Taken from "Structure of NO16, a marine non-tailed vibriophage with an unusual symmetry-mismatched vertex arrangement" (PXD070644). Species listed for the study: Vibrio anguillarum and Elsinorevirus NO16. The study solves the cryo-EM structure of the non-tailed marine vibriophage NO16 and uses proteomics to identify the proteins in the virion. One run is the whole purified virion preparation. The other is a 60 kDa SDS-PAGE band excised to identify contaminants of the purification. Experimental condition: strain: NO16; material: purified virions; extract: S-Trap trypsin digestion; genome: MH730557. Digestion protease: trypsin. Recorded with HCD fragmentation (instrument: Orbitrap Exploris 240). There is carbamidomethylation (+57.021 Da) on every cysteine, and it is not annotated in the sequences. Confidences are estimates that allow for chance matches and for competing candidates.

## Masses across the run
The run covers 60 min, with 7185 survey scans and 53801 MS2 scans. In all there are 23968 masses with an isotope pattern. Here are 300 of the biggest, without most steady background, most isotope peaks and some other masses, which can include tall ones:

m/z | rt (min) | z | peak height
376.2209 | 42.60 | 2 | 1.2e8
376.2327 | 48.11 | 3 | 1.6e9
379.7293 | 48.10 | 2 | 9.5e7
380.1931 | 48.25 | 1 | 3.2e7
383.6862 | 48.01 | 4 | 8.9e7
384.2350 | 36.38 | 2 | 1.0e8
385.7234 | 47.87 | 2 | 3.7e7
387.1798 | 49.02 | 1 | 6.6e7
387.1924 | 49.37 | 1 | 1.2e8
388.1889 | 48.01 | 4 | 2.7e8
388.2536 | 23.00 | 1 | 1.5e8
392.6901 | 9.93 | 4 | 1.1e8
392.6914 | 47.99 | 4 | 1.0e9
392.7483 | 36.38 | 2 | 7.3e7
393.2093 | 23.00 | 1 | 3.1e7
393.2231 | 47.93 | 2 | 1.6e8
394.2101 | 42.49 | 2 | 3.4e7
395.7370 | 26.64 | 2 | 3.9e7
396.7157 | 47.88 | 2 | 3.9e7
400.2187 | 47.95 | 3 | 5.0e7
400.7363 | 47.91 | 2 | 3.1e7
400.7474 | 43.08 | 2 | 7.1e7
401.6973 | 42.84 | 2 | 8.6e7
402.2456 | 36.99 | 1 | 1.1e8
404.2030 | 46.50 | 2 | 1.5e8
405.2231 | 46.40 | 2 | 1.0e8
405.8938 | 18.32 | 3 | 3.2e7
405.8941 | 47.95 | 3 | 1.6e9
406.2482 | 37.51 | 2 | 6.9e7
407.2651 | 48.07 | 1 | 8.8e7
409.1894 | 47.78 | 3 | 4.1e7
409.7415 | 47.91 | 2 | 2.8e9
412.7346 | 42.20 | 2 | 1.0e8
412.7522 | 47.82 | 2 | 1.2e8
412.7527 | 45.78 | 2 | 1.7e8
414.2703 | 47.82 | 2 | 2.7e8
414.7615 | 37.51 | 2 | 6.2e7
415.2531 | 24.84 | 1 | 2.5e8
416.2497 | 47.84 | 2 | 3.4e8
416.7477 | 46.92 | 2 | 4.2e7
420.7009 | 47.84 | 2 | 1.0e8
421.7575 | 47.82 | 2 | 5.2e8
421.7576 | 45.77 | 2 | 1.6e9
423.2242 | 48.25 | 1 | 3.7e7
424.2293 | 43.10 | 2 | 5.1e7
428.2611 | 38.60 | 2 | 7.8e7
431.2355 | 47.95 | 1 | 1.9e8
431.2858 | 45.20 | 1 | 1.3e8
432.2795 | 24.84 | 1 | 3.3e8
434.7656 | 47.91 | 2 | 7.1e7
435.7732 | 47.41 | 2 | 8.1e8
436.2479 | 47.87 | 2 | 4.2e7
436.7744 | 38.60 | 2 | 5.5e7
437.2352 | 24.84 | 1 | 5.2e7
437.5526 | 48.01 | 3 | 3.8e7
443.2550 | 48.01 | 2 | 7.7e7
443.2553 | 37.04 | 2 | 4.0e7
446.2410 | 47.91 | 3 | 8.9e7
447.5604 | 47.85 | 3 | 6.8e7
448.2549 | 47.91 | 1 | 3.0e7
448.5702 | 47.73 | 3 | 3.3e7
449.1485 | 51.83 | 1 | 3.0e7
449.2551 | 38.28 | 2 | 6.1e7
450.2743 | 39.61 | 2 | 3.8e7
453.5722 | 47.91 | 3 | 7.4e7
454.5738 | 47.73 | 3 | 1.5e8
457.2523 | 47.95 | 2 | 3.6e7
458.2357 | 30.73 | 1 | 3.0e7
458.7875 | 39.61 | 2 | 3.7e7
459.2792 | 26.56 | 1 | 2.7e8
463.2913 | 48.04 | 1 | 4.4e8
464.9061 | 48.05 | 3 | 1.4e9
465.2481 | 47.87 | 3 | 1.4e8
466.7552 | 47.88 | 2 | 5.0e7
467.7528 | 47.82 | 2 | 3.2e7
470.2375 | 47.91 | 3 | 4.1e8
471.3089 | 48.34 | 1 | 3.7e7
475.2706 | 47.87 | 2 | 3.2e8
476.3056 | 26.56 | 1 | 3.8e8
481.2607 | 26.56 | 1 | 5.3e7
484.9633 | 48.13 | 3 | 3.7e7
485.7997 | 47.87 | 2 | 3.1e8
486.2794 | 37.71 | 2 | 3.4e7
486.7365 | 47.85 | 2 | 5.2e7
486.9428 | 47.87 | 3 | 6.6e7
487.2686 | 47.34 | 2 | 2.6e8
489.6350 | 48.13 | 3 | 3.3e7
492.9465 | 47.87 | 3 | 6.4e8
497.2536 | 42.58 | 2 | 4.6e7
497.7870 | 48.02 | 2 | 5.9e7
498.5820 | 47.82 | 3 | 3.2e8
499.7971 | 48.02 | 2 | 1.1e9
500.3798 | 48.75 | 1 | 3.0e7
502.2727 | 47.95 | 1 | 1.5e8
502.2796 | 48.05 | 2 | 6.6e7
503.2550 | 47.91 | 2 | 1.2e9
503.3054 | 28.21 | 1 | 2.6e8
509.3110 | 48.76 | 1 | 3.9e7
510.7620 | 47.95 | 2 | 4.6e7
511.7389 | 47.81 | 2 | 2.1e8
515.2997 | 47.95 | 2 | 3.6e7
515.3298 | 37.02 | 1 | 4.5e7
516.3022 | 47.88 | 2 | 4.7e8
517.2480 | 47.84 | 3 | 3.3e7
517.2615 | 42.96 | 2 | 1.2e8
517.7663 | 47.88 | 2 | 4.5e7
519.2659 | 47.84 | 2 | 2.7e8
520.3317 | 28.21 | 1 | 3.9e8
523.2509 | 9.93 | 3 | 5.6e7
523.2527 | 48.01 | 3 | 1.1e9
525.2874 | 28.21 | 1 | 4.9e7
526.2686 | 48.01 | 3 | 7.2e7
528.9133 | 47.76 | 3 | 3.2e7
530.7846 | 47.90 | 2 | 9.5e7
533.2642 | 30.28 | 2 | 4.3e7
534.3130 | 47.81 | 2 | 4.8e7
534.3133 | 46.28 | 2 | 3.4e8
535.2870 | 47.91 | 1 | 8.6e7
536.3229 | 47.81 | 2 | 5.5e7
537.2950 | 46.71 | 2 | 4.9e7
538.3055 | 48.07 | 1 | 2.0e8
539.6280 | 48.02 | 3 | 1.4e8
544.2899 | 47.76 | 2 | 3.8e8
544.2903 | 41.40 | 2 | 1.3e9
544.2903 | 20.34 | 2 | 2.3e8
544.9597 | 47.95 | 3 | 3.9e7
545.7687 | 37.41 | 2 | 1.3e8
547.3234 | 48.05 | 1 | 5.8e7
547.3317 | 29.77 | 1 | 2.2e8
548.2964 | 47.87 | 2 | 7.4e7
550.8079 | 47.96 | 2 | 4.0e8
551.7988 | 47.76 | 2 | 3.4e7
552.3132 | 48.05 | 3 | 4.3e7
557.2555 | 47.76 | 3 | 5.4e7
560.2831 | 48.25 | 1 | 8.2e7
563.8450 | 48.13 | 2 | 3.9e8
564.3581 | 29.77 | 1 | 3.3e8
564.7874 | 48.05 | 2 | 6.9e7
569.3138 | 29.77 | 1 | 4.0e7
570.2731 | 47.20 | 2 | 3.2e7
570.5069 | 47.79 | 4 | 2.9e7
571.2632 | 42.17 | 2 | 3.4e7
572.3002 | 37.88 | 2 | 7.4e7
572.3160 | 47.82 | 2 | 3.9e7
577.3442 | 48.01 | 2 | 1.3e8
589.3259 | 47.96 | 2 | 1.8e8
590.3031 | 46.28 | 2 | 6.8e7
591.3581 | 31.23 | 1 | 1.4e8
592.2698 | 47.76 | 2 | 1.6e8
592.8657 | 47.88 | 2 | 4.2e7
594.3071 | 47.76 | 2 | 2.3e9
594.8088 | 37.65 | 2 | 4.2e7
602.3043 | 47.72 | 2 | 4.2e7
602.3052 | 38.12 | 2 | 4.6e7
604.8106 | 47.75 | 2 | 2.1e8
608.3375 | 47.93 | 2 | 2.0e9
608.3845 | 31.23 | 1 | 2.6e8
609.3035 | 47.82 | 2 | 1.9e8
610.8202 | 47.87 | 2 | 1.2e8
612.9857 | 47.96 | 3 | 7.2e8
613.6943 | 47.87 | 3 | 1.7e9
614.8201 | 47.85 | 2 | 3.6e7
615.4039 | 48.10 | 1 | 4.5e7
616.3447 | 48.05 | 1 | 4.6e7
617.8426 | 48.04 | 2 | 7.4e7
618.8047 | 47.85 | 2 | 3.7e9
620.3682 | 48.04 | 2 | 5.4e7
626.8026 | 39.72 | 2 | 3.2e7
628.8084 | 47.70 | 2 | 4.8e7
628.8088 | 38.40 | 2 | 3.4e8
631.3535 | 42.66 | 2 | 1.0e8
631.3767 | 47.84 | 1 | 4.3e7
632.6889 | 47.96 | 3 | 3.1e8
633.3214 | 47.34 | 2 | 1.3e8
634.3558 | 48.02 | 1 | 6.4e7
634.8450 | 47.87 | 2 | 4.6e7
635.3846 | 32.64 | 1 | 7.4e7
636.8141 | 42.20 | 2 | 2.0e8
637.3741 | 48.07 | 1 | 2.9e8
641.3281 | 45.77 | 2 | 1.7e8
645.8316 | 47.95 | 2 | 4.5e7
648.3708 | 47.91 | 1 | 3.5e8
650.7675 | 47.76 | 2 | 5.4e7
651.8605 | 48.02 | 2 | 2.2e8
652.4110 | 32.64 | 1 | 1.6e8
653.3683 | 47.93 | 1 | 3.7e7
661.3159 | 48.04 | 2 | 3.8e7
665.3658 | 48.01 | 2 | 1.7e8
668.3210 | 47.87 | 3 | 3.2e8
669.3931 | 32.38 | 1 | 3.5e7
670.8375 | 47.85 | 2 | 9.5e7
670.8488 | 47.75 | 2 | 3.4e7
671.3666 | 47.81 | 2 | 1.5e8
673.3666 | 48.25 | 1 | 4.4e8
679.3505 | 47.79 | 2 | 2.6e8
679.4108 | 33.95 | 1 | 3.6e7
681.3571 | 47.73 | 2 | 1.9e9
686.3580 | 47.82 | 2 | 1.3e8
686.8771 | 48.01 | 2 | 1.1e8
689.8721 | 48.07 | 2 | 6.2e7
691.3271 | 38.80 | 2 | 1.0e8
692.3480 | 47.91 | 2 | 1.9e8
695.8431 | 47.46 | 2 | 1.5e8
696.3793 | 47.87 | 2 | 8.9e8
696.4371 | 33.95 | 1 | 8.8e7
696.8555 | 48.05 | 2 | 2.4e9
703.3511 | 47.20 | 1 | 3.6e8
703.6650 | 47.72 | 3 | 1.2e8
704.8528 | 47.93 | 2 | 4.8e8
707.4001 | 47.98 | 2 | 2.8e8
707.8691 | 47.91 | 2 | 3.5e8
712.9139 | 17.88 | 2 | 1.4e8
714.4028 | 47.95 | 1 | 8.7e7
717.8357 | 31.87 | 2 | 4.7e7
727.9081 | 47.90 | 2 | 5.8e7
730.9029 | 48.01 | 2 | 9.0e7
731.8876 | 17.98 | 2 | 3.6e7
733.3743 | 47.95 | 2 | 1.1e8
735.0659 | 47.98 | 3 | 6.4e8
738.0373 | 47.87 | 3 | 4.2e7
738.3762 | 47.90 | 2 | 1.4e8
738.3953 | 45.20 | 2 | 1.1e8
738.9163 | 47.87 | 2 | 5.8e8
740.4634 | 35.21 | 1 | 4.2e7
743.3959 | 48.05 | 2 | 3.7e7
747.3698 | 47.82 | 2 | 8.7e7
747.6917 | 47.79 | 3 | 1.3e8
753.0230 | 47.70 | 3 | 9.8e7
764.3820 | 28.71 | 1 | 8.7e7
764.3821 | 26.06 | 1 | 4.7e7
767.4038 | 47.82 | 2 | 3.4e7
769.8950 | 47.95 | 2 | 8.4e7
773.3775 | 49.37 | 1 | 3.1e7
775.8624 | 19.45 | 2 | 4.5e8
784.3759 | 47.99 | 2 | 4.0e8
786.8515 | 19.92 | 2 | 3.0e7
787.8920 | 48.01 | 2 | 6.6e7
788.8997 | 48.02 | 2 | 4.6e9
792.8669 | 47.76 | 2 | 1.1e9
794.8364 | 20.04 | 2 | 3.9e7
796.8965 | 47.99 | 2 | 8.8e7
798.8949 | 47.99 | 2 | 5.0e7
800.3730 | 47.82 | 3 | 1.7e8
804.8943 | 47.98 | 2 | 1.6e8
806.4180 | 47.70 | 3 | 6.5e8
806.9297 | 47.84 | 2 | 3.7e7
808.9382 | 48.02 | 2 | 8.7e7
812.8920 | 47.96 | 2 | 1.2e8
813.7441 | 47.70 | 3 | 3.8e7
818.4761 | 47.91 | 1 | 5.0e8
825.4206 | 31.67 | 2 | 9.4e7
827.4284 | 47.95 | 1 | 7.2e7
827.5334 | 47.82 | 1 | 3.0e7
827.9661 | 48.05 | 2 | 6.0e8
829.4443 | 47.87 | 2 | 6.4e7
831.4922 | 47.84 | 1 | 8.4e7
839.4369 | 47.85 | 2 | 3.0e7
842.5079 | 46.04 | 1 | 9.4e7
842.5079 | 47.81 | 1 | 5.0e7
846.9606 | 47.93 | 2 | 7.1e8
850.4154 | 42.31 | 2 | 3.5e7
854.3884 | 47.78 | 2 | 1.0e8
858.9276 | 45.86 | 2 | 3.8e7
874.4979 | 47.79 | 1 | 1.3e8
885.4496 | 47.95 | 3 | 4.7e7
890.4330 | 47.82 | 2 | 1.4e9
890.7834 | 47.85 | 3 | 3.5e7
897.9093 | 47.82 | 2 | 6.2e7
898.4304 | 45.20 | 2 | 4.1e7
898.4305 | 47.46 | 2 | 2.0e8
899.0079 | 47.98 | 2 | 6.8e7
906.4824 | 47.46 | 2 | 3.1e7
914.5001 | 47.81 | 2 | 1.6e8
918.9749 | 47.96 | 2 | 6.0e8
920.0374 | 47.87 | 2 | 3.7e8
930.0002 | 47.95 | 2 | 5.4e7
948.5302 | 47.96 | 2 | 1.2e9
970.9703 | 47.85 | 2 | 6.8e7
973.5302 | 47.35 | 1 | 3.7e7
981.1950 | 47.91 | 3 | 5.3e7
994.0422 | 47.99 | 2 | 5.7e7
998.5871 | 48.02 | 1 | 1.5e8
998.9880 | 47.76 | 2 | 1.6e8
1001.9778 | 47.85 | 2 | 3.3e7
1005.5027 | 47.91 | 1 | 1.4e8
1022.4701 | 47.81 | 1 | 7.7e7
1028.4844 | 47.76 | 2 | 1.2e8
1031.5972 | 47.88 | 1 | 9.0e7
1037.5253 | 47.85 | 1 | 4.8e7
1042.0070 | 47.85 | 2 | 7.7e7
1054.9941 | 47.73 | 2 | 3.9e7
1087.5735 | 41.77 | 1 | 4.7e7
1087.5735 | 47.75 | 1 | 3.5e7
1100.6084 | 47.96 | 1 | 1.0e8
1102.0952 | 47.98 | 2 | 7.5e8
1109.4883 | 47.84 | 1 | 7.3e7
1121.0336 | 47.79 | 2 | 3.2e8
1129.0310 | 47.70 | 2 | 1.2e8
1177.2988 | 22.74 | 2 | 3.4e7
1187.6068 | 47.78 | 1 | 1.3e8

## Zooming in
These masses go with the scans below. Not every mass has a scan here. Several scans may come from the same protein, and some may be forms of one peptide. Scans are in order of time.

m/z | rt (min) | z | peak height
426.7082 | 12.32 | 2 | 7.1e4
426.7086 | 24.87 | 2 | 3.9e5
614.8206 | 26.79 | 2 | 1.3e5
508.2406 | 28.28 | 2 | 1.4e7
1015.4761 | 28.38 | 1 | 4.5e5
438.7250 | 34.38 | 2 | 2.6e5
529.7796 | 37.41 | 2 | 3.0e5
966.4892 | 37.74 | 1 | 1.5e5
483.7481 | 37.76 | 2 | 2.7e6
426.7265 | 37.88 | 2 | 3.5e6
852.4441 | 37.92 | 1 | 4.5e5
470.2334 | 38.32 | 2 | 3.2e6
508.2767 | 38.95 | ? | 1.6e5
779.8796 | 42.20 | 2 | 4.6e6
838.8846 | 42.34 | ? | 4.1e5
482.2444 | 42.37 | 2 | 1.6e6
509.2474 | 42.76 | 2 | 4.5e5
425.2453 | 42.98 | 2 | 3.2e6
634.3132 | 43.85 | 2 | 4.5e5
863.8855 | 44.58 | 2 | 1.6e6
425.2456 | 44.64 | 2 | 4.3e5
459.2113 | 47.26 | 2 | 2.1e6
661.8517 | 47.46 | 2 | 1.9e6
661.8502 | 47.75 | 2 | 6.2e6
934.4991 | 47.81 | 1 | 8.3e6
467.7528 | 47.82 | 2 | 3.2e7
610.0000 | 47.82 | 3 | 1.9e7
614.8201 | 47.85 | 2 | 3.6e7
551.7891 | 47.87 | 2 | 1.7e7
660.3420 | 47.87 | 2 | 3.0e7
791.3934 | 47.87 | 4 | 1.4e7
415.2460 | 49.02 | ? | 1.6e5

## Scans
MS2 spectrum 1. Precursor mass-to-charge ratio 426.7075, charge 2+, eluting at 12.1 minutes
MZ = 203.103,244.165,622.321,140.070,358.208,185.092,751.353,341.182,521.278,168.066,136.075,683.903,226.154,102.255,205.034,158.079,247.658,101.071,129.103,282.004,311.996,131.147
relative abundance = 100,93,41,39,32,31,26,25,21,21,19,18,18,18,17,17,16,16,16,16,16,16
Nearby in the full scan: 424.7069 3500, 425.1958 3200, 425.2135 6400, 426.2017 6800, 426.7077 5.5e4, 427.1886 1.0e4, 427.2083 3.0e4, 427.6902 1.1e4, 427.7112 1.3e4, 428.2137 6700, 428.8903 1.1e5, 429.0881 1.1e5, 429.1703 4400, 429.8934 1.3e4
Annotated peaks: 129.103 is y1-H2O; 136.075 is Y immonium; 203.103 is a2; 226.154 is y2-H2O; 244.165 is y2; 341.182 is y3-NH3; 358.208 is y3; 521.278 is y4; 622.321 is y5; 751.353 is y6
Match: TETYNPK
Confidence: 0.99
Protein: Viral coat protein P2 N-terminal domain-containing protein (EAY07_15855, A0AAW4ARE3)

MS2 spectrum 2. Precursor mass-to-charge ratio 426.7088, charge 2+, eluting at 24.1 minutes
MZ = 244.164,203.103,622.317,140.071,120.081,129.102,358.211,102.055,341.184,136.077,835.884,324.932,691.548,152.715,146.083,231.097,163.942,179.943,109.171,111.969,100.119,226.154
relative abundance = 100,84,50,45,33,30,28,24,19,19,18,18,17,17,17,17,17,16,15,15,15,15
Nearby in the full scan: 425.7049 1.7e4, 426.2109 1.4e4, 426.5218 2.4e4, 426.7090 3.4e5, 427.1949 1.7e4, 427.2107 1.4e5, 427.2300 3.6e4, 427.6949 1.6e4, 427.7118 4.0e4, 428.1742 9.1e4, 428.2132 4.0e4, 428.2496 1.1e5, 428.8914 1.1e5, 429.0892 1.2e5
The same precursor as scan 1, but 12 min later. Shared peaks include scan 1's y2, y3 and y5.
Annotated peaks: 102.055 is E immonium; 129.102 is y1-H2O; 136.077 is Y immonium; 203.103 is a2; 226.154 is y2-H2O; 231.097 is b2; 244.164 is y2; 341.184 is y3-NH3; 358.211 is y3; 622.317 is y5
Match: TETYNPK
Confidence: 0.90
Protein: Viral coat protein P2 N-terminal domain-containing protein (EAY07_15855, A0AAW4ARE3)

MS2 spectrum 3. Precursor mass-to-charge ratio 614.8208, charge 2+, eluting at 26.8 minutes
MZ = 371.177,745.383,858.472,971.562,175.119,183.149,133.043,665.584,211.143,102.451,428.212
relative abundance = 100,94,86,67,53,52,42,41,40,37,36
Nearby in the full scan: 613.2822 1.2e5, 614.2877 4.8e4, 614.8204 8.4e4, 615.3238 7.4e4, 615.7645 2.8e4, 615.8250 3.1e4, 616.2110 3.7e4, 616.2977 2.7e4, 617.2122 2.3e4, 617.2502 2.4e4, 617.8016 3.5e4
Annotated peaks: 133.043 is a1; 175.119 is y1; 371.177 is b3; 745.383 is y7; 858.472 is y8; 971.562 is y9
Match: CPIIGDVAEVR
Confidence: 0.90
Protein: Uncharacterized protein (fNo16_0023, A0A3G1SVP7)

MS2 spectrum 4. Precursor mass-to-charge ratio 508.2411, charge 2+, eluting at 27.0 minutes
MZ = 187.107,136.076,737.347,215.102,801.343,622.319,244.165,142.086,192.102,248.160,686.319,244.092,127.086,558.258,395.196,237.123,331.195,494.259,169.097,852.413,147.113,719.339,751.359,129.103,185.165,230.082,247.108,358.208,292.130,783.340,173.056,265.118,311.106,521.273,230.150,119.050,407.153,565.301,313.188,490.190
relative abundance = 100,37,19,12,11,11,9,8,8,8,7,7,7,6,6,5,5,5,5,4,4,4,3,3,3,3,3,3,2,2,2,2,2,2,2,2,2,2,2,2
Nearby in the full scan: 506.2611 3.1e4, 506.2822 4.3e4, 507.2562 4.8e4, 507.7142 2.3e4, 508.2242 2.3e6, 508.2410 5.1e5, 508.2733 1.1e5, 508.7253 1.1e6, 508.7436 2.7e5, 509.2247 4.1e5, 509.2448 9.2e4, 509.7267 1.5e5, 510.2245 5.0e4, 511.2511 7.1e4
Relative to scan 2, this peptide measures about 163.06 Da heavier. Shared peaks include scan 2's y2, y3 and y5.
Annotated peaks: 129.103 is y1-H2O; 136.076 is Y immonium; 147.113 is y1; 237.123 is a2; 244.165 is y2; 247.108 is b2-H2O; 265.118 is b2; 358.208 is y3; 521.273 is y4; 622.319 is y5; 751.359 is y6; 852.413 is y7
Match: YTETYNPK
Confidence: 0.99
Protein: Viral coat protein P2 N-terminal domain-containing protein (EAY07_15855, A0AAW4ARE3)

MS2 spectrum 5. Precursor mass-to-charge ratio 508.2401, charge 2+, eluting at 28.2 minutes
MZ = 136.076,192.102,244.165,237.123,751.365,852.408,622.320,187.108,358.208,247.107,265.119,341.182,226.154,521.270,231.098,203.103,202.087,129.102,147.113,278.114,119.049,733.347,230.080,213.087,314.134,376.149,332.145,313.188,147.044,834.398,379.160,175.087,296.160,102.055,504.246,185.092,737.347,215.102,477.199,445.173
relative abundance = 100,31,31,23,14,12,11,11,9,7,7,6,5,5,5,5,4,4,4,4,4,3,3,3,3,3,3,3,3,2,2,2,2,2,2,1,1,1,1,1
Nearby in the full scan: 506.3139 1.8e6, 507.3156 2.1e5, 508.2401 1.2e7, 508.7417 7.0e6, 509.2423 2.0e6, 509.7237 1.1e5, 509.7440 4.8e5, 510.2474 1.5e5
The same precursor as scan 4. Shared peaks include scan 4's b2, y1, y2, y3, y4, y5, y6 and y7.
Annotated peaks: 102.055 is E immonium; 129.102 is y1-H2O; 136.076 is Y immonium; 147.113 is y1; 203.103 is TE-CO internal; 213.087 is TE-H2O internal; 226.154 is y2-H2O; 231.098 is TE internal; 237.123 is a2; 244.165 is y2; 247.107 is b2-H2O; 265.119 is b2; 278.114 is YN internal; 314.134 is TET-H2O internal; 332.145 is TET internal; 341.182 is y3-NH3; 358.208 is y3; 376.149 is b3-H2O; 379.160 is TYN internal; 477.199 is b4-H2O; 504.246 is y4-NH3; 521.270 is y4; 622.320 is y5; 733.347 is y6-H2O; 751.365 is y6; 834.398 is y7-H2O; 852.408 is y7
Match: YTETYNPK
Confidence: 0.99
Protein: Viral coat protein P2 N-terminal domain-containing protein (EAY07_15855, A0AAW4ARE3)

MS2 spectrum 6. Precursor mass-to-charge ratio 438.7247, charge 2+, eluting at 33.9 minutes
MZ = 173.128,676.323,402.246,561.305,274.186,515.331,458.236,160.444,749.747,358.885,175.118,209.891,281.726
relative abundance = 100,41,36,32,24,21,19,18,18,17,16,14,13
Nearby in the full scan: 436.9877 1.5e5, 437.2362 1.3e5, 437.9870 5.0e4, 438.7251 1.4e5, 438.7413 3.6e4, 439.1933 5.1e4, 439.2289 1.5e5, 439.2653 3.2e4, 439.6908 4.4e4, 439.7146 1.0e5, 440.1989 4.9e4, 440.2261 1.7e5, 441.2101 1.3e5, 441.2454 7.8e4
Annotated peaks: 173.128 is a2; 175.118 is y1; 274.186 is y2; 561.305 is y5; 676.323 is y6
Match: SLDTGEVR
Confidence: 0.99
Protein: Uncharacterized protein (EAY07_19450, A0AAW4AVE3)

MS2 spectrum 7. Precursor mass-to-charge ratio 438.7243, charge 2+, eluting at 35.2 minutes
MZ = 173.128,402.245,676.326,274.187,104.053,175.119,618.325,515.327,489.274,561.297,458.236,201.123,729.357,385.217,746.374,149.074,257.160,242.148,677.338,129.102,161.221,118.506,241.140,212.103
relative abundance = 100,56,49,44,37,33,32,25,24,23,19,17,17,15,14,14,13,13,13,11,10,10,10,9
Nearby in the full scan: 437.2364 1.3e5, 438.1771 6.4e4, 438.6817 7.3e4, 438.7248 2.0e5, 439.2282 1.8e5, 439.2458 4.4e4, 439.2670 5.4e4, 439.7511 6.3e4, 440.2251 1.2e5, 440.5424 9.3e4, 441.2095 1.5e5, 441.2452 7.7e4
The same precursor as scan 6. Recurring here: scan 6's y1, y2, y5 and y6.
Annotated peaks: 173.128 is a2; 175.119 is y1; 201.123 is b2; 257.160 is y2-NH3; 274.187 is y2; 385.217 is y3-H2O; 561.297 is y5; 676.326 is y6
Match: SLDTGEVR
Confidence: 0.98
Protein: Uncharacterized protein (EAY07_19450, A0AAW4AVE3)

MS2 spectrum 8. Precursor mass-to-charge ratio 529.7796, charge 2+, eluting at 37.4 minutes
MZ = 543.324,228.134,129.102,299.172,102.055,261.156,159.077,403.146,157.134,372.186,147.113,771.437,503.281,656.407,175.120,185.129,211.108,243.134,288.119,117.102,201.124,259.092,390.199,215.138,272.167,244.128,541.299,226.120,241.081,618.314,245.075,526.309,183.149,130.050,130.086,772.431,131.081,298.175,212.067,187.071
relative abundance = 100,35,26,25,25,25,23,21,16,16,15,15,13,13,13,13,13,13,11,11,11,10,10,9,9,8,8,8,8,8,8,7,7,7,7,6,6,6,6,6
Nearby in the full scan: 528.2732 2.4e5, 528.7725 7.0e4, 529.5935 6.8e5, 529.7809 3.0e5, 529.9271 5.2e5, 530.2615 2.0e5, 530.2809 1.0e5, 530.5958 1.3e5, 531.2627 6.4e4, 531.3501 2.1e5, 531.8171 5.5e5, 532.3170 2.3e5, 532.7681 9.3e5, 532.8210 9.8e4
Annotated peaks: 102.055 is E immonium; 131.081 is a2; 159.077 is b2; 175.120 is y1; 272.167 is y5^2; 288.119 is b3; 298.175 is PIS internal; 403.146 is b4; 543.324 is y5; 656.407 is y6; 771.437 is y7
Match: TGEDIPISAR
Confidence: 0.98
Protein: Integration host factor subunit alpha (ihfA, A0A191W4G3)

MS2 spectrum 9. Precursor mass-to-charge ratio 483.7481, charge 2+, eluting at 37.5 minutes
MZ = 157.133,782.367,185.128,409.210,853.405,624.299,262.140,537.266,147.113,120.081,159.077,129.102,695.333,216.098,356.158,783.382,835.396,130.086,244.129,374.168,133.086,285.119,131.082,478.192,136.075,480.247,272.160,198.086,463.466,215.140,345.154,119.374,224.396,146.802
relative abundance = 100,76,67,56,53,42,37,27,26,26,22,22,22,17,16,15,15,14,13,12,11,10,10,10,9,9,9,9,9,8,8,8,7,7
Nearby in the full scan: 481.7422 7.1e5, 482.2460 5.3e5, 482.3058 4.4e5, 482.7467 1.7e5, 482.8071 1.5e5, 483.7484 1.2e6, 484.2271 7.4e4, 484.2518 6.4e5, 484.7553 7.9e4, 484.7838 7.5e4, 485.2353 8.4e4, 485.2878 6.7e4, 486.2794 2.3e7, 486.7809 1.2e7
Annotated peaks: 120.081 is F immonium; 129.102 is y1-H2O; 130.086 is y1-NH3; 131.082 is AS-CO internal; 147.113 is y1; 157.133 is a2; 159.077 is AS internal; 185.128 is b2; 198.086 is ASG-H2O internal; 216.098 is ASG internal; 244.129 is y2-H2O; 262.140 is y2; 272.160 is b3; 409.210 is y3; 480.247 is y4; 537.266 is y5; 624.299 is y6; 695.333 is y7; 782.367 is y8; 835.396 is y9-H2O; 853.405 is y9
Match: IASASGAFDK
Confidence: 0.99
Protein: T4 beta protein (EAY07_15965, A0AAW4ABG1)

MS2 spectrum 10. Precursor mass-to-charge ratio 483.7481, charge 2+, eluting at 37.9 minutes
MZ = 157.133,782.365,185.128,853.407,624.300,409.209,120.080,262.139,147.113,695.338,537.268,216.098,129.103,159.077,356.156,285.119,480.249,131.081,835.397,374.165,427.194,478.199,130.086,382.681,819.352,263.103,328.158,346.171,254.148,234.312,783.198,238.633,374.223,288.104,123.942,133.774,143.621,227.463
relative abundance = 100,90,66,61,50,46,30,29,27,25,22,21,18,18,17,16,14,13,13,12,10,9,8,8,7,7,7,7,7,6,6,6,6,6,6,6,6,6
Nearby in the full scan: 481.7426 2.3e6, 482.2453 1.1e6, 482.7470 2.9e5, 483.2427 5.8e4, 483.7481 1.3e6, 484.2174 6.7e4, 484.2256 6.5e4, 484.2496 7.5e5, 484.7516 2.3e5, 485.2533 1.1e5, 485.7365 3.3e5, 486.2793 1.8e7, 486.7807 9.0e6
Same precursor as scan 9 and at about the same time. The peaks in common include scan 9's y2, y3, y4, y5, y6, y7, y8 and y9.
Annotated peaks: 120.080 is F immonium; 129.103 is y1-H2O; 130.086 is y1-NH3; 131.081 is AS-CO internal; 147.113 is y1; 157.133 is a2; 159.077 is AS internal; 185.128 is b2; 216.098 is ASG internal; 254.148 is b3-H2O; 262.139 is y2; 263.103 is FD internal; 382.681 is y8-H2O^2; 409.209 is y3; 480.249 is y4; 537.268 is y5; 624.300 is y6; 695.338 is y7; 782.365 is y8; 835.397 is y9-H2O; 853.407 is y9
Match: IASASGAFDK
Confidence: 0.99
Protein: T4 beta protein (EAY07_15965, A0AAW4ABG1)

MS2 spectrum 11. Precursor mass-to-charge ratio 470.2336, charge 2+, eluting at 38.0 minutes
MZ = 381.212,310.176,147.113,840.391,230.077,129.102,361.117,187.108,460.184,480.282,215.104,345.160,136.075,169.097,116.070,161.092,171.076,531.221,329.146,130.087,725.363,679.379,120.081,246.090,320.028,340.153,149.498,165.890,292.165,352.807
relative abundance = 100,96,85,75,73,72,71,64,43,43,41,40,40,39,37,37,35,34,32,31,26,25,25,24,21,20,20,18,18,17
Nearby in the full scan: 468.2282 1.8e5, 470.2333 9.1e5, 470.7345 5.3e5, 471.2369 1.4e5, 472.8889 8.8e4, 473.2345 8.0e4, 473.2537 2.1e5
Annotated peaks: 129.102 is y1-H2O; 130.087 is y1-NH3; 136.075 is Y immonium; 147.113 is y1; 187.108 is a2; 215.104 is b2; 230.077 is DN internal; 246.090 is NM internal; 292.165 is y2-H2O; 310.176 is y2; 329.146 is b3; 345.160 is NMV internal; 361.117 is DNM internal; 381.212 is y3; 460.184 is b4; 480.282 is y4; 725.363 is y6; 840.391 is y7
Match: VDNMVAYK
Confidence: 0.99
Protein: Outer membrane protein U (Q5QFW1)

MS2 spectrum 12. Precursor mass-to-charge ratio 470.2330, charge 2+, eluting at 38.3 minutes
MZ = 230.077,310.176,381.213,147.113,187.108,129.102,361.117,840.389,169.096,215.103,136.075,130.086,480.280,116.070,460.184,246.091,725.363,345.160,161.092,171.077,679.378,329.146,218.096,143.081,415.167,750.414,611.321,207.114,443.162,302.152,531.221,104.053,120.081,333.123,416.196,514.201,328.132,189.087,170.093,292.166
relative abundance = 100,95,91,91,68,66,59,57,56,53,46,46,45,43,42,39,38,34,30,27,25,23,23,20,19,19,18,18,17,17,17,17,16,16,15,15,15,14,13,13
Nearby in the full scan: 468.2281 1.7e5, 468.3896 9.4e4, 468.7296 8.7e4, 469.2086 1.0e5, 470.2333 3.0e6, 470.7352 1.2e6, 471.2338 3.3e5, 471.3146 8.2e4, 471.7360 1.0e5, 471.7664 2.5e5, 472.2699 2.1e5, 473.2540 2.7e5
The same precursor as scan 11 and at about the same time. Recurring here: that scan's b3, b4, y1, y2, y3, y4, y6 and y7.
Annotated peaks: 104.053 is M immonium; 129.102 is y1-H2O; 130.086 is y1-NH3; 136.075 is Y immonium; 147.113 is y1; 187.108 is a2; 215.103 is b2; 218.096 is NM-CO internal; 230.077 is DN internal; 246.091 is NM internal; 292.166 is y2-H2O; 302.152 is MVA internal; 310.176 is y2; 329.146 is b3; 345.160 is NMV internal; 361.117 is DNM internal; 381.213 is y3; 416.196 is NMVA internal; 443.162 is b4-NH3; 460.184 is b4; 480.280 is y4; 611.321 is y5; 725.363 is y6; 840.389 is y7
Match: VDNMVAYK
Confidence: 0.99
Protein: Outer membrane protein U (Q5QFW1)

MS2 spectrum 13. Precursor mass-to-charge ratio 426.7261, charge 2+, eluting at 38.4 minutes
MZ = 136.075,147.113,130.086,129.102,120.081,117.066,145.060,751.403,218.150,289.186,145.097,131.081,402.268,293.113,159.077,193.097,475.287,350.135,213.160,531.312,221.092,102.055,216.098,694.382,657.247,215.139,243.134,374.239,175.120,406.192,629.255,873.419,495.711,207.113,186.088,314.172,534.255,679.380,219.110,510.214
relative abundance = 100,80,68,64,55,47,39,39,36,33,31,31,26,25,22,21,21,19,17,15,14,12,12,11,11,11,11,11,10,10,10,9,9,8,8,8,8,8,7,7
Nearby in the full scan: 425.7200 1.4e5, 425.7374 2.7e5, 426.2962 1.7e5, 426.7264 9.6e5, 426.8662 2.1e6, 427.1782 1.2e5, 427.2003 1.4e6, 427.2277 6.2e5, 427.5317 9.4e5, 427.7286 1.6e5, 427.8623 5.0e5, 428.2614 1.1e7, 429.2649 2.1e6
Annotated peaks: 102.055 is E immonium; 129.102 is y1-H2O; 130.086 is y1-NH3; 131.081 is a2; 136.075 is Y immonium; 147.113 is y1; 159.077 is b2; 193.097 is GY-CO internal; 215.139 is EL-CO internal; 218.150 is y2; 221.092 is GY internal; 243.134 is EL internal; 289.186 is y3; 293.113 is YE internal; 314.172 is ELA internal; 350.135 is GYE internal; 402.268 is y4; 531.312 is y5; 694.382 is y6; 751.403 is y7
Match: TGYELAAK
Confidence: 0.99
Protein: Outer membrane protein U (Q5QFW1)

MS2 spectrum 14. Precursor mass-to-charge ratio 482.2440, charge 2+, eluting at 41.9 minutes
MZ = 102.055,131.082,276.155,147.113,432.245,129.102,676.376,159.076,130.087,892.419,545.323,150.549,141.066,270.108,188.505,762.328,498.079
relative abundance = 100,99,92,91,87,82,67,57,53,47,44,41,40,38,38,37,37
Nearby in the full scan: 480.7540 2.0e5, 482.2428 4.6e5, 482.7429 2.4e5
Annotated peaks: 102.055 is E immonium; 129.102 is y1-H2O; 130.087 is y1-NH3; 131.082 is a2; 141.066 is b2-H2O; 147.113 is y1; 159.076 is b2; 270.108 is b3-H2O; 276.155 is y2; 432.245 is y4
Match: ASEMLGVEK
Confidence: 0.99
Protein: T4 beta protein (EAY07_15965, A0AAW4ABG1)

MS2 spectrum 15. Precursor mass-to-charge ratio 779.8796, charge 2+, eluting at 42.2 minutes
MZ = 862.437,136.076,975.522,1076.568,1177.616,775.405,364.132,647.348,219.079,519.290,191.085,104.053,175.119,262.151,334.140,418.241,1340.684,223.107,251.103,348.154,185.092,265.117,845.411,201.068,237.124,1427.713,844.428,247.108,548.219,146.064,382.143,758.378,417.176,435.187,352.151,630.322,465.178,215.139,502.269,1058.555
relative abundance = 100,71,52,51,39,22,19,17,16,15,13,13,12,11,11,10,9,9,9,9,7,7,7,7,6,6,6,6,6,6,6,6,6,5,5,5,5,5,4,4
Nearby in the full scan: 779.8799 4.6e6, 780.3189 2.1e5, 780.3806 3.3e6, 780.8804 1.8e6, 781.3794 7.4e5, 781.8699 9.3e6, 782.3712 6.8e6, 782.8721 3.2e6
Annotated peaks: 104.053 is M immonium; 136.076 is Y immonium; 175.119 is y1; 191.085 is a2; 201.068 is b2-H2O; 215.139 is TL internal; 219.079 is b2; 223.107 is SY-CO internal; 237.124 is YT-CO internal; 247.108 is YT-H2O internal; 251.103 is SY internal; 262.151 is y2; 265.117 is YT internal; 334.140 is SYT-H2O internal; 352.151 is SYT internal; 364.132 is b3-H2O; 382.143 is b3; 418.241 is y4; 465.178 is b4-H2O; 519.290 is y5; 630.322 is y6-NH3; 647.348 is y6; 758.378 is y7-NH3; 775.405 is y7; 844.428 is y8-H2O; 845.411 is y8-NH3; 862.437 is y8; 975.522 is y9; 1058.555 is y10-H2O; 1076.568 is y10; 1177.616 is y11; 1340.684 is y12; 1427.713 is y13
Match: MSYTTLSQQTGVSR
Confidence: 0.99
Protein: TetR/AcrR family transcriptional regulator (EAY46_10740, A0ABR9Z516)

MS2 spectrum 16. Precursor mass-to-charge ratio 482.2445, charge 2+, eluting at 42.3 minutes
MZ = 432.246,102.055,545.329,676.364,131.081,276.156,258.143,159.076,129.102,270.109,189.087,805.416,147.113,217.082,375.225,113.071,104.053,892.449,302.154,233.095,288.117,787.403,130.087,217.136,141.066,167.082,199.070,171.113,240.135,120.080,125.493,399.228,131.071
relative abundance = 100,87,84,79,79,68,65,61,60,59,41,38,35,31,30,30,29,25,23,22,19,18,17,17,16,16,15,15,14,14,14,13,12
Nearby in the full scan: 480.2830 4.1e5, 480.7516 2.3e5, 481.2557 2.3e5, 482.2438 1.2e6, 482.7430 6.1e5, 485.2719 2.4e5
Same precursor as scan 14 and at about the same time. Recurring here: scan 14's b2, y1, y2 and y4.
Annotated peaks: 102.055 is E immonium; 104.053 is M immonium; 129.102 is y1-H2O; 130.087 is y1-NH3; 131.081 is a2; 141.066 is b2-H2O; 147.113 is y1; 159.076 is b2; 171.113 is LG internal; 189.087 is SE-CO internal; 199.070 is SE-H2O internal; 217.082 is SE internal; 258.143 is y2-H2O; 270.109 is b3-H2O; 276.156 is y2; 288.117 is b3; 302.154 is MLG internal; 375.225 is y3; 399.228 is LGVE internal; 432.246 is y4; 545.329 is y5; 676.364 is y6; 787.403 is y7-H2O; 805.416 is y7; 892.449 is y8
Match: ASEMLGVEK
Confidence: 0.99
Protein: T4 beta protein (EAY07_15965, A0AAW4ABG1)

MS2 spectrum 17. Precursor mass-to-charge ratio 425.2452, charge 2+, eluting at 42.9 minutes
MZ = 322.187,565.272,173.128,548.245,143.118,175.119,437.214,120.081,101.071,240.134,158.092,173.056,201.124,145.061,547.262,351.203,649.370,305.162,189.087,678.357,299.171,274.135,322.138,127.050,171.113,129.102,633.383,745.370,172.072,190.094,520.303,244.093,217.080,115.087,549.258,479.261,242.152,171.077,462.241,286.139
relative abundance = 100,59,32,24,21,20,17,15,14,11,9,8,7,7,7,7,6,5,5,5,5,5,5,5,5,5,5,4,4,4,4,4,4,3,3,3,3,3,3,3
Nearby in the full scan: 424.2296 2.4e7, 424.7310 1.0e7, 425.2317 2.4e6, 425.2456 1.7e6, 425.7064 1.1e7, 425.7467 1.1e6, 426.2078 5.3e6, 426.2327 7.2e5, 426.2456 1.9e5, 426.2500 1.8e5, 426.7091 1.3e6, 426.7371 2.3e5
Annotated peaks: 101.071 is Q immonium; 120.081 is F immonium; 129.102 is y1-H2O; 173.128 is a2; 201.124 is b2; 240.134 is y4^2; 351.203 is y3; 479.261 is y4; 649.370 is y6
Match: TVAVQFGK
Confidence: 0.35
Protein: TetR/AcrR family transcriptional regulator (EAY46_10740, A0ABR9Z516), if the peptide is right

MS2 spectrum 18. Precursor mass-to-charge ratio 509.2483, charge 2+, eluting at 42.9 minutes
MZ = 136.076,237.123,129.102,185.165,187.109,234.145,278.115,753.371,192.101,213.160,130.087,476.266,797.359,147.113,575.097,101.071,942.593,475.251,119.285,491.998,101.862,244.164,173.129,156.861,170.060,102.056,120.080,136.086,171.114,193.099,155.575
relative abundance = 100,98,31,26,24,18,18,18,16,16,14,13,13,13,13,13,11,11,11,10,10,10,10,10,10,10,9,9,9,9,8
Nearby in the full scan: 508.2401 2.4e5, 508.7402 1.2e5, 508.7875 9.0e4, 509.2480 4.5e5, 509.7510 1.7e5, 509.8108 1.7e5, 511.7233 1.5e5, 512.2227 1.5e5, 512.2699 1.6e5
Annotated peaks: 102.056 is E immonium; 129.102 is y1-H2O; 130.087 is y1-NH3; 136.076 is Y immonium; 147.113 is y1; 234.145 is y2; 237.123 is a2; 278.115 is YN internal; 476.266 is y4; 753.371 is y6
Match: TYNYLESK
Confidence: 0.98
Protein: Outer membrane protein U (Q5QFW1)

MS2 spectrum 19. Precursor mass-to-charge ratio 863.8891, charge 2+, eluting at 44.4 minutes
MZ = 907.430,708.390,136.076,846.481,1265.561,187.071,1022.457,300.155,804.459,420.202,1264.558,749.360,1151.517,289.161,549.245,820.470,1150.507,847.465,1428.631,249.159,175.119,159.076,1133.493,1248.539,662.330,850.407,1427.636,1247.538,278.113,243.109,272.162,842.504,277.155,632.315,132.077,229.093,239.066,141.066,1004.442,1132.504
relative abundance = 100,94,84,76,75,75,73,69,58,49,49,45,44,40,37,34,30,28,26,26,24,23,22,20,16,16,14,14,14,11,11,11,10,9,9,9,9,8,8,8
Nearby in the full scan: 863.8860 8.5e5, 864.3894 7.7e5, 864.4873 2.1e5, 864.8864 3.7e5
Annotated peaks: 136.076 is Y immonium; 159.076 is a2; 175.119 is y1; 187.071 is b2; 243.109 is NQ internal; 249.159 is LY-CO internal; 272.162 is a3; 277.155 is LY internal; 278.113 is YN internal; 289.161 is y3; 300.155 is b3; 420.202 is y4; 549.245 is y5; 662.330 is y6; 749.360 is y7; 850.407 is y8; 907.430 is y9; 1004.442 is y10-H2O; 1022.457 is y10; 1132.504 is y11-H2O; 1133.493 is y11-NH3; 1150.507 is y11; 1247.538 is y12-NH3; 1248.539 is y12-NH3 iso1; 1264.558 is y12; 1265.561 is y12 iso1
Match: GELYNQDGTSLEMGGR
Confidence: 0.99
Protein: Outer membrane protein U (Q5QFW1)

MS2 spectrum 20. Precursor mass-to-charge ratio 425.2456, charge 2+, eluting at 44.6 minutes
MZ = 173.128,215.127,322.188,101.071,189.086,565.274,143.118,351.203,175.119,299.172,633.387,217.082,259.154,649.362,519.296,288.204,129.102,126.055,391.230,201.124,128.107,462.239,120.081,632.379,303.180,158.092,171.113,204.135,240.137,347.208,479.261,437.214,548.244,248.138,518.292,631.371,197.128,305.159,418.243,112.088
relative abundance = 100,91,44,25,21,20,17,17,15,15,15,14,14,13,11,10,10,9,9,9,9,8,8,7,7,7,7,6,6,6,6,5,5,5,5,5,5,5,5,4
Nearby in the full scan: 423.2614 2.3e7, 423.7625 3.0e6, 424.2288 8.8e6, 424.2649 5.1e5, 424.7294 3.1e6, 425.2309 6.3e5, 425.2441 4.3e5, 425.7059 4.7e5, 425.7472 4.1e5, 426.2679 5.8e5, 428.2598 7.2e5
Annotated peaks: 101.071 is Q immonium; 120.081 is F immonium; 129.102 is y1-H2O; 173.128 is a2; 201.124 is b2; 204.135 is y2; 240.137 is y4^2; 299.172 is AVQ internal; 351.203 is y3; 462.239 is y4-NH3; 479.261 is y4; 649.362 is y6
Match: TVAVQFGK
Confidence: 0.60
Protein: TetR/AcrR family transcriptional regulator (EAY46_10740, A0ABR9Z516), if the peptide is right

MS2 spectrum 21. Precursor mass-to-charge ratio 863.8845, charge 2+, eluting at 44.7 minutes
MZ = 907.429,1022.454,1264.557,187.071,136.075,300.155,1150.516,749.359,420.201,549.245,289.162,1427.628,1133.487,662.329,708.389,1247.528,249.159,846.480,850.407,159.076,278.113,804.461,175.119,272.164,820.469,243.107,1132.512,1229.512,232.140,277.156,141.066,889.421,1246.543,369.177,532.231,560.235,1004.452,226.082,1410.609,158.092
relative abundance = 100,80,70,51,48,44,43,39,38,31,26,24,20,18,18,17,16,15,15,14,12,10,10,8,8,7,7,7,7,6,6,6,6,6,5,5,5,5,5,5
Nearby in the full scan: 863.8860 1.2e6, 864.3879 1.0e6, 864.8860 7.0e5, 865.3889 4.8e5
Same precursor as scan 19 and at about the same time. The peaks in common include scan 19's y5, y6, y7, y8, y9, y10, y11 and y12.
Annotated peaks: 136.075 is Y immonium; 158.092 is y1-NH3; 159.076 is a2; 175.119 is y1; 187.071 is b2; 232.140 is y2; 243.107 is NQ internal; 249.159 is LY-CO internal; 272.164 is a3; 277.156 is LY internal; 278.113 is YN internal; 289.162 is y3; 300.155 is b3; 420.201 is y4; 549.245 is y5; 560.235 is b5-NH3; 662.329 is y6; 749.359 is y7; 850.407 is y8; 889.421 is y9-H2O; 907.429 is y9; 1004.452 is y10-H2O; 1022.454 is y10; 1132.512 is y11-H2O; 1133.487 is y11-NH3; 1150.516 is y11; 1246.543 is y12-H2O; 1247.528 is y12-NH3; 1264.557 is y12; 1427.628 is y13
Match: GELYNQDGTSLEMGGR
Confidence: 0.99
Protein: Outer membrane protein U (Q5QFW1)

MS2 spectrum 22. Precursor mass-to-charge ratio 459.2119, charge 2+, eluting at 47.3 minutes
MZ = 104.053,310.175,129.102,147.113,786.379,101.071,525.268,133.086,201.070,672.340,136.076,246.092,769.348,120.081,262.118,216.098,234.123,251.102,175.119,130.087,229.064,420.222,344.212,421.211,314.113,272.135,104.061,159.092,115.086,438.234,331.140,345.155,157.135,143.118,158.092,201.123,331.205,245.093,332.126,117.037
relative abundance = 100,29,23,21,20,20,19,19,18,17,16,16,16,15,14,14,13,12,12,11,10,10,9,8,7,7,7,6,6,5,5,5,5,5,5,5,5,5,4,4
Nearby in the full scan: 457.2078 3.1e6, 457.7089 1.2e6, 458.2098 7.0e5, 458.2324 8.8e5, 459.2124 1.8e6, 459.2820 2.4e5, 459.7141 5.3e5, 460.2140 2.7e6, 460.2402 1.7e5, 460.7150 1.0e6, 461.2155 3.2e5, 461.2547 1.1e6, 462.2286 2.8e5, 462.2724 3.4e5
Annotated peaks: 101.071 is Q immonium; 104.053 is M immonium; 120.081 is F immonium; 129.102 is y1-H2O; 130.087 is y1-NH3; 136.076 is Y immonium; 147.113 is y1; 216.098 is SQ internal; 229.064 is b2-NH3; 234.123 is NF-CO internal; 246.092 is b2; 262.118 is NF internal; 310.175 is y2; 420.222 is y3-H2O; 421.211 is y3-NH3; 438.234 is y3; 525.268 is y4; 672.340 is y5; 769.348 is y6-NH3; 786.379 is y6
Match: MNFSQYK
Confidence: 0.99
Protein: T4 beta protein (EAY07_15965, A0AAW4ABG1)

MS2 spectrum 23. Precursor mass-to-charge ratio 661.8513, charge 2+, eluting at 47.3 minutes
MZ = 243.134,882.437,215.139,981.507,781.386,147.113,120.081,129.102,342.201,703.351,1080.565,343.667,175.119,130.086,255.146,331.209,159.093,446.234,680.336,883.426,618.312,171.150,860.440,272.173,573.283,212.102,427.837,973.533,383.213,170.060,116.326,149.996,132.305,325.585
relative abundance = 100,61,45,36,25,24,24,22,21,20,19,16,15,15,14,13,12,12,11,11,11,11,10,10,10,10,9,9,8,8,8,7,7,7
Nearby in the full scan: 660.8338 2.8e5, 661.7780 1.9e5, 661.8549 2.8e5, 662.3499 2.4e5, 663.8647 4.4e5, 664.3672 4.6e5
Annotated peaks: 120.081 is F immonium; 175.119 is y1; 215.139 is a2; 243.134 is b2; 255.146 is y2-NH3; 272.173 is y2; 342.201 is b3; 680.336 is y6; 781.386 is y7; 882.437 is y8; 981.507 is y9; 1080.565 is y10
Match: IEVVTTSSSFPR
Confidence: 0.99
Protein: T4 beta protein (EAY07_15965, A0AAW4ABG1)

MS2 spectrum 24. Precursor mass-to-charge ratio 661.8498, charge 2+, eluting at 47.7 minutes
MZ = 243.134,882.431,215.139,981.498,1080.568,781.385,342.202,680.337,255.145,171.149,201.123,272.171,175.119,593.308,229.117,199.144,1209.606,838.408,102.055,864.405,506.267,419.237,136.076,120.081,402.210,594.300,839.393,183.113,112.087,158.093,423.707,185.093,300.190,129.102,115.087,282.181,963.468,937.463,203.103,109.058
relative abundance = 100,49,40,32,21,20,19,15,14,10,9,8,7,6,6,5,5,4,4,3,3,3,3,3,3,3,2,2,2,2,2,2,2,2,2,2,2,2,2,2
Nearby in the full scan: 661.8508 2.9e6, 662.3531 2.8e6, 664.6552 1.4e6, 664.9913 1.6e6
Same precursor as scan 23 and at about the same time. Recurring here: that scan's b3, y1, y2, y6, y7, y8, y9 and y10.
Annotated peaks: 102.055 is E immonium; 112.087 is R-NH3 immonium; 120.081 is F immonium; 158.093 is y1-NH3; 171.149 is VV-CO internal; 175.119 is y1; 183.113 is VT-H2O internal; 185.093 is TT-H2O internal; 199.144 is VV internal; 201.123 is VT internal; 203.103 is TT internal; 215.139 is a2; 229.117 is EV internal; 243.134 is b2; 255.145 is y2-NH3; 272.171 is y2; 282.181 is VVT-H2O internal; 300.190 is VVT internal; 342.202 is b3; 402.210 is y3-NH3; 419.237 is y3; 506.267 is y4; 593.308 is y5; 680.337 is y6; 781.385 is y7; 882.431 is y8; 981.498 is y9; 1080.568 is y10; 1209.606 is y11
Match: IEVVTTSSSFPR
Confidence: 0.99
Protein: T4 beta protein (EAY07_15965, A0AAW4ABG1)

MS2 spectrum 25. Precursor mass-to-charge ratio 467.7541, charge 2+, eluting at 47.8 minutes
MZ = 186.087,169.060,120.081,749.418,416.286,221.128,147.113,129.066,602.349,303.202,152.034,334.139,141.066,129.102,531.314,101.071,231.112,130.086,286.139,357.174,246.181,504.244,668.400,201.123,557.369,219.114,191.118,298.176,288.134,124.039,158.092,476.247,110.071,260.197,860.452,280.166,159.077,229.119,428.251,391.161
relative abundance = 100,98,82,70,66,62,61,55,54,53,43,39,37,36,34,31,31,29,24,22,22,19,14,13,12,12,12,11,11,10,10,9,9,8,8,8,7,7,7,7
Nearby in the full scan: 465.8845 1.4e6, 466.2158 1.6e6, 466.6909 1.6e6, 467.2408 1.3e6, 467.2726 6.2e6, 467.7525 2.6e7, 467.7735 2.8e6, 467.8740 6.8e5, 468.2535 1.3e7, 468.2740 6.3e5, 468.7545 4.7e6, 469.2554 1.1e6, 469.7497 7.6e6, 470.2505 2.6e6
Annotated peaks: 101.071 is Q immonium; 120.081 is F immonium; 129.102 is y1-H2O; 130.086 is y1-NH3; 147.113 is y1; 158.092 is a2; 169.060 is b2-NH3; 186.087 is b2; 191.118 is FA-CO internal; 201.123 is DL-CO internal; 219.114 is FA internal; 229.119 is DL internal; 246.181 is y2; 286.139 is DLG internal; 303.202 is y3; 334.139 is FAD internal; 357.174 is ADLG internal; 416.286 is y4; 531.314 is y5; 602.349 is y6; 749.418 is y7; 860.452 is y8-NH3
Match: GQFADLGVK
Confidence: 0.99
Protein: Outer membrane protein U (Q5QFW1)

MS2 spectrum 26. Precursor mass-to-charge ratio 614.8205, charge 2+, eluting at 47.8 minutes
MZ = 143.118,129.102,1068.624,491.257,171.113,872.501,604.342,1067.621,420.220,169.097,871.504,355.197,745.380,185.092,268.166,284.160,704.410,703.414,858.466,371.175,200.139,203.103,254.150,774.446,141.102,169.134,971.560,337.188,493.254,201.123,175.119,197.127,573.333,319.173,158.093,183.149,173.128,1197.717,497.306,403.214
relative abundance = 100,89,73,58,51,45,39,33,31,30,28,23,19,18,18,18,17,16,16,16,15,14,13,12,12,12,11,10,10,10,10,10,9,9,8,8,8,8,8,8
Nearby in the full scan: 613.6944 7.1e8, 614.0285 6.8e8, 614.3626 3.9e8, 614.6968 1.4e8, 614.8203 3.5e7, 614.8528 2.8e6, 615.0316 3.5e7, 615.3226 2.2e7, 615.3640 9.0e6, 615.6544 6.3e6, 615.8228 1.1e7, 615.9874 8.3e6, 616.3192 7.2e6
The same precursor as scan 3, but 21 min later. The peaks in common include scan 3's b3, y1, y7, y8 and y9.
Annotated peaks: 158.093 is y1-NH3; 175.119 is y1; 371.175 is b3; 573.333 is y5; 745.380 is y7; 858.466 is y8; 971.560 is y9; 1068.624 is y10
Match: CPIIGDVAEVR
Confidence: 0.99
Protein: Uncharacterized protein (fNo16_0023, A0A3G1SVP7)

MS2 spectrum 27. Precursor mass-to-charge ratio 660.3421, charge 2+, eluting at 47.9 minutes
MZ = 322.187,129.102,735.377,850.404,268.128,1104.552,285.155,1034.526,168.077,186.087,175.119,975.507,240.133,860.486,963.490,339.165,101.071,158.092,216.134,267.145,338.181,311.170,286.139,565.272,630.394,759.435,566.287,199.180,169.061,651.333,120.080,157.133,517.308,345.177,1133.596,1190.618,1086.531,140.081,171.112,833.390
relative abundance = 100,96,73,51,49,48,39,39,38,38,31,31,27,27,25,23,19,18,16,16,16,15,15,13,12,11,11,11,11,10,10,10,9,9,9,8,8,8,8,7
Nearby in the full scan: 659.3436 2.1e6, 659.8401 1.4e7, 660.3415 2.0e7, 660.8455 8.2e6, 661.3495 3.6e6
Annotated peaks: 101.071 is Q immonium; 158.092 is y1-NH3; 175.119 is y1; 216.134 is b2; 345.177 is b3; 517.308 is y4; 630.394 is y5; 651.333 is precursor-H2O^2; 759.435 is y6; 860.486 is y7; 975.507 is y8; 1086.531 is y9-H2O; 1104.552 is y9
Match: SKEDTEITIQR
Confidence: 0.99
Protein: TetR/AcrR family transcriptional regulator (EAY46_10740, A0ABR9Z516)

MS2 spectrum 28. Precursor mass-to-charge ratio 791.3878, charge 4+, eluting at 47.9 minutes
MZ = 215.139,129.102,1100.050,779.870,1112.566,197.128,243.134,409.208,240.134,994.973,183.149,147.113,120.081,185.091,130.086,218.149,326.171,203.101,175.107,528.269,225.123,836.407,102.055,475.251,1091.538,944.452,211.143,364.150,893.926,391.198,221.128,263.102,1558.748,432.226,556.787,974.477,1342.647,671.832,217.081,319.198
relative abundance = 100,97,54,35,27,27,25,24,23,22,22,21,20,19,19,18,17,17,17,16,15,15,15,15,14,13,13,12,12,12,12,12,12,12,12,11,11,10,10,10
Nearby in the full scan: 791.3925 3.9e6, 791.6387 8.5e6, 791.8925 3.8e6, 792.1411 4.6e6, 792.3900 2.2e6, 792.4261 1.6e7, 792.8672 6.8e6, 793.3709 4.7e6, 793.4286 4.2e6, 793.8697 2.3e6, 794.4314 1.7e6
Annotated peaks: 102.055 is a1; 120.081 is F immonium; 129.102 is y1-H2O; 130.086 is y1-NH3; 147.113 is y1; 175.107 is TT-CO internal; 183.149 is PI-CO internal; 185.091 is TT-H2O internal; 203.101 is TT internal; 211.143 is PI internal; 215.139 is a2; 217.081 is TD internal; 218.149 is y2; 225.123 is b2-H2O; 243.134 is b2; 263.102 is FD internal; 319.198 is y3; 326.171 is b3-H2O; 364.150 is TFD internal; 528.269 is PITTD internal; 556.787 is y10^2; 671.832 is y12^2; 779.870 is y14^2; 836.407 is y15^2; 893.926 is y16^2; 944.452 is y17^2; 994.973 is y18^2; 1091.538 is y20-NH3^2; 1100.050 is y20^2; 1112.566 is y10; 1342.647 is y12
Match: ELTTFDEKPITTDISETEPEREPNATAK
Confidence: 0.90
Protein: Uncharacterized protein (fNo16_0023, A0A3G1SVP7)

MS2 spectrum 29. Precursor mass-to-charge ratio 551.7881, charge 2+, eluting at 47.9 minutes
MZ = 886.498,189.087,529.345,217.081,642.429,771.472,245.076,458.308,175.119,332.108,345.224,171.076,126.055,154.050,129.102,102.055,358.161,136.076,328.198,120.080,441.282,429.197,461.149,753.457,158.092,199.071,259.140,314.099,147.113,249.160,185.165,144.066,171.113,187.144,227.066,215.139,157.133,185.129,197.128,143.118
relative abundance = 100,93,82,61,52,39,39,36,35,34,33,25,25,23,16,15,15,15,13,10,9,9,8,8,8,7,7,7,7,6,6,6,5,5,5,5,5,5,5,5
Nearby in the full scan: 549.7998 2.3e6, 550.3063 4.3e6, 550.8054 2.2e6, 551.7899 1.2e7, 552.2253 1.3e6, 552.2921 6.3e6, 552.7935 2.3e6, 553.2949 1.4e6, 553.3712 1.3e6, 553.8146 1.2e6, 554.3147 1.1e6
Annotated peaks: 102.055 is E immonium; 143.118 is LG-CO internal; 157.133 is LA-CO internal; 158.092 is y1-NH3; 171.113 is LG internal; 175.119 is y1; 185.129 is LA internal; 189.087 is a2; 199.071 is b2-H2O; 217.081 is b2; 227.066 is ED-H2O internal; 245.076 is ED internal; 314.099 is b3-H2O; 328.198 is y3-NH3; 332.108 is b3; 345.224 is y3; 358.161 is DEL internal; 429.197 is DELA internal; 441.282 is y4-NH3; 458.308 is y4; 461.149 is b4; 529.345 is y5; 642.429 is y6; 753.457 is y7-H2O; 771.472 is y7; 886.498 is y8
Match: SEDELALGLR
Confidence: 0.99
Protein: Outer membrane protein U (Q5QFW1)

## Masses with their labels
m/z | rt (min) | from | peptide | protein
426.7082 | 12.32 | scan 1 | TETYNPK | Viral coat protein P2 N-terminal domain-containing protein (A0AAW4ARE3)
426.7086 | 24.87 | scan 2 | TETYNPK | Viral coat protein P2 N-terminal domain-containing protein (A0AAW4ARE3)
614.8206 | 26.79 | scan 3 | CPIIGDVAEVR | Uncharacterized protein (A0A3G1SVP7)
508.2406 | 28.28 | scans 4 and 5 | YTETYNPK | Viral coat protein P2 N-terminal domain-containing protein (A0AAW4ARE3)
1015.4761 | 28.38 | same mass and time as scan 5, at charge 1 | YTETYNPK | Viral coat protein P2 N-terminal domain-containing protein (A0AAW4ARE3)
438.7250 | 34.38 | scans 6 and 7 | SLDTGEVR | Uncharacterized protein (A0AAW4AVE3)
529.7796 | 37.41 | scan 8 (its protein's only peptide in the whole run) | TGEDIPISAR | ihfA (rests on one peptide)
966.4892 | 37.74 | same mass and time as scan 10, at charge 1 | IASASGAFDK | T4 beta protein (A0AAW4ABG1)
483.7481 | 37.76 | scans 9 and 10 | IASASGAFDK | T4 beta protein (A0AAW4ABG1)
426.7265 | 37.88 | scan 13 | TGYELAAK | Outer membrane protein U (Q5QFW1)
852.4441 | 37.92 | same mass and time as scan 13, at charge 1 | TGYELAAK | Outer membrane protein U (Q5QFW1)
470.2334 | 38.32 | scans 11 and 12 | VDNMVAYK | Outer membrane protein U (Q5QFW1)
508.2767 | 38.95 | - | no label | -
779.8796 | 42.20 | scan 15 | MSYTTLSQQTGVSR | TetR/AcrR family transcriptional regulator (A0ABR9Z516)
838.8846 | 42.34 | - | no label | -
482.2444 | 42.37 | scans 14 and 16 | ASEMLGVEK | T4 beta protein (A0AAW4ABG1)
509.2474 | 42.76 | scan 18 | TYNYLESK | Outer membrane protein U (Q5QFW1)
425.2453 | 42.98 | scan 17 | TVAVQFGK (only a guess) | TetR/AcrR family transcriptional regulator (A0ABR9Z516), if the peptide is right
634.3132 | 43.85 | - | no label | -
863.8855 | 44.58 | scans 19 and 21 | GELYNQDGTSLEMGGR | Outer membrane protein U (Q5QFW1)
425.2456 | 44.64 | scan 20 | TVAVQFGK (uncertain) | TetR/AcrR family transcriptional regulator (A0ABR9Z516), if the peptide is right
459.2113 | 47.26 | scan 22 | MNFSQYK | T4 beta protein (A0AAW4ABG1)
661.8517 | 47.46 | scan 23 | IEVVTTSSSFPR | T4 beta protein (A0AAW4ABG1)
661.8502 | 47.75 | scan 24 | IEVVTTSSSFPR | T4 beta protein (A0AAW4ABG1)
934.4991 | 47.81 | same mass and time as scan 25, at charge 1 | GQFADLGVK | Outer membrane protein U (Q5QFW1)
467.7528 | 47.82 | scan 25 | GQFADLGVK | Outer membrane protein U (Q5QFW1)
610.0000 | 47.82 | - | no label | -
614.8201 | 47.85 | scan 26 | CPIIGDVAEVR | Uncharacterized protein (A0A3G1SVP7)
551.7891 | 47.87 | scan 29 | SEDELALGLR | Outer membrane protein U (Q5QFW1)
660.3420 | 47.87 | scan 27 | SKEDTEITIQR | TetR/AcrR family transcriptional regulator (A0ABR9Z516)
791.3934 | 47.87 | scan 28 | ELTTFDEKPITTDISETEPEREPNATAK | Uncharacterized protein (A0A3G1SVP7)
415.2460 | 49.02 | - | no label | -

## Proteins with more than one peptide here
- Scans 1, 2, 4 and 5: 2 peptides of Viral coat protein P2 N-terminal domain-containing protein (EAY07_15855, A0AAW4ARE3). These scans cover residues 257-264 of its 265 residues.
- Scans 3, 26 and 28: 2 peptides of Uncharacterized protein (fNo16_0023, A0A3G1SVP7). These scans cover residues 11-21 and 50-77 of its 92 residues.
- Scans 9, 10, 14, 16, 22, 23 and 24: 4 peptides of T4 beta protein (EAY07_15965, A0AAW4ABG1). These scans cover residues 1-7, 16-24, 45-54 and 197-208 of its 376 residues.
- Scans 11, 12, 13, 18, 19, 21, 25 and 29: 6 peptides of Outer membrane protein U (Q5QFW1). These scans cover residues 22-37, 145-161, 255-262, 273-280 and 327-336 of its 339 residues.
- Scans 15 and 27: 2 peptides of TetR/AcrR family transcriptional regulator (EAY46_10740, A0ABR9Z516). These scans cover residues 5-15 and 32-45 of its 153 residues. Scans 17 and 20 may belong here too.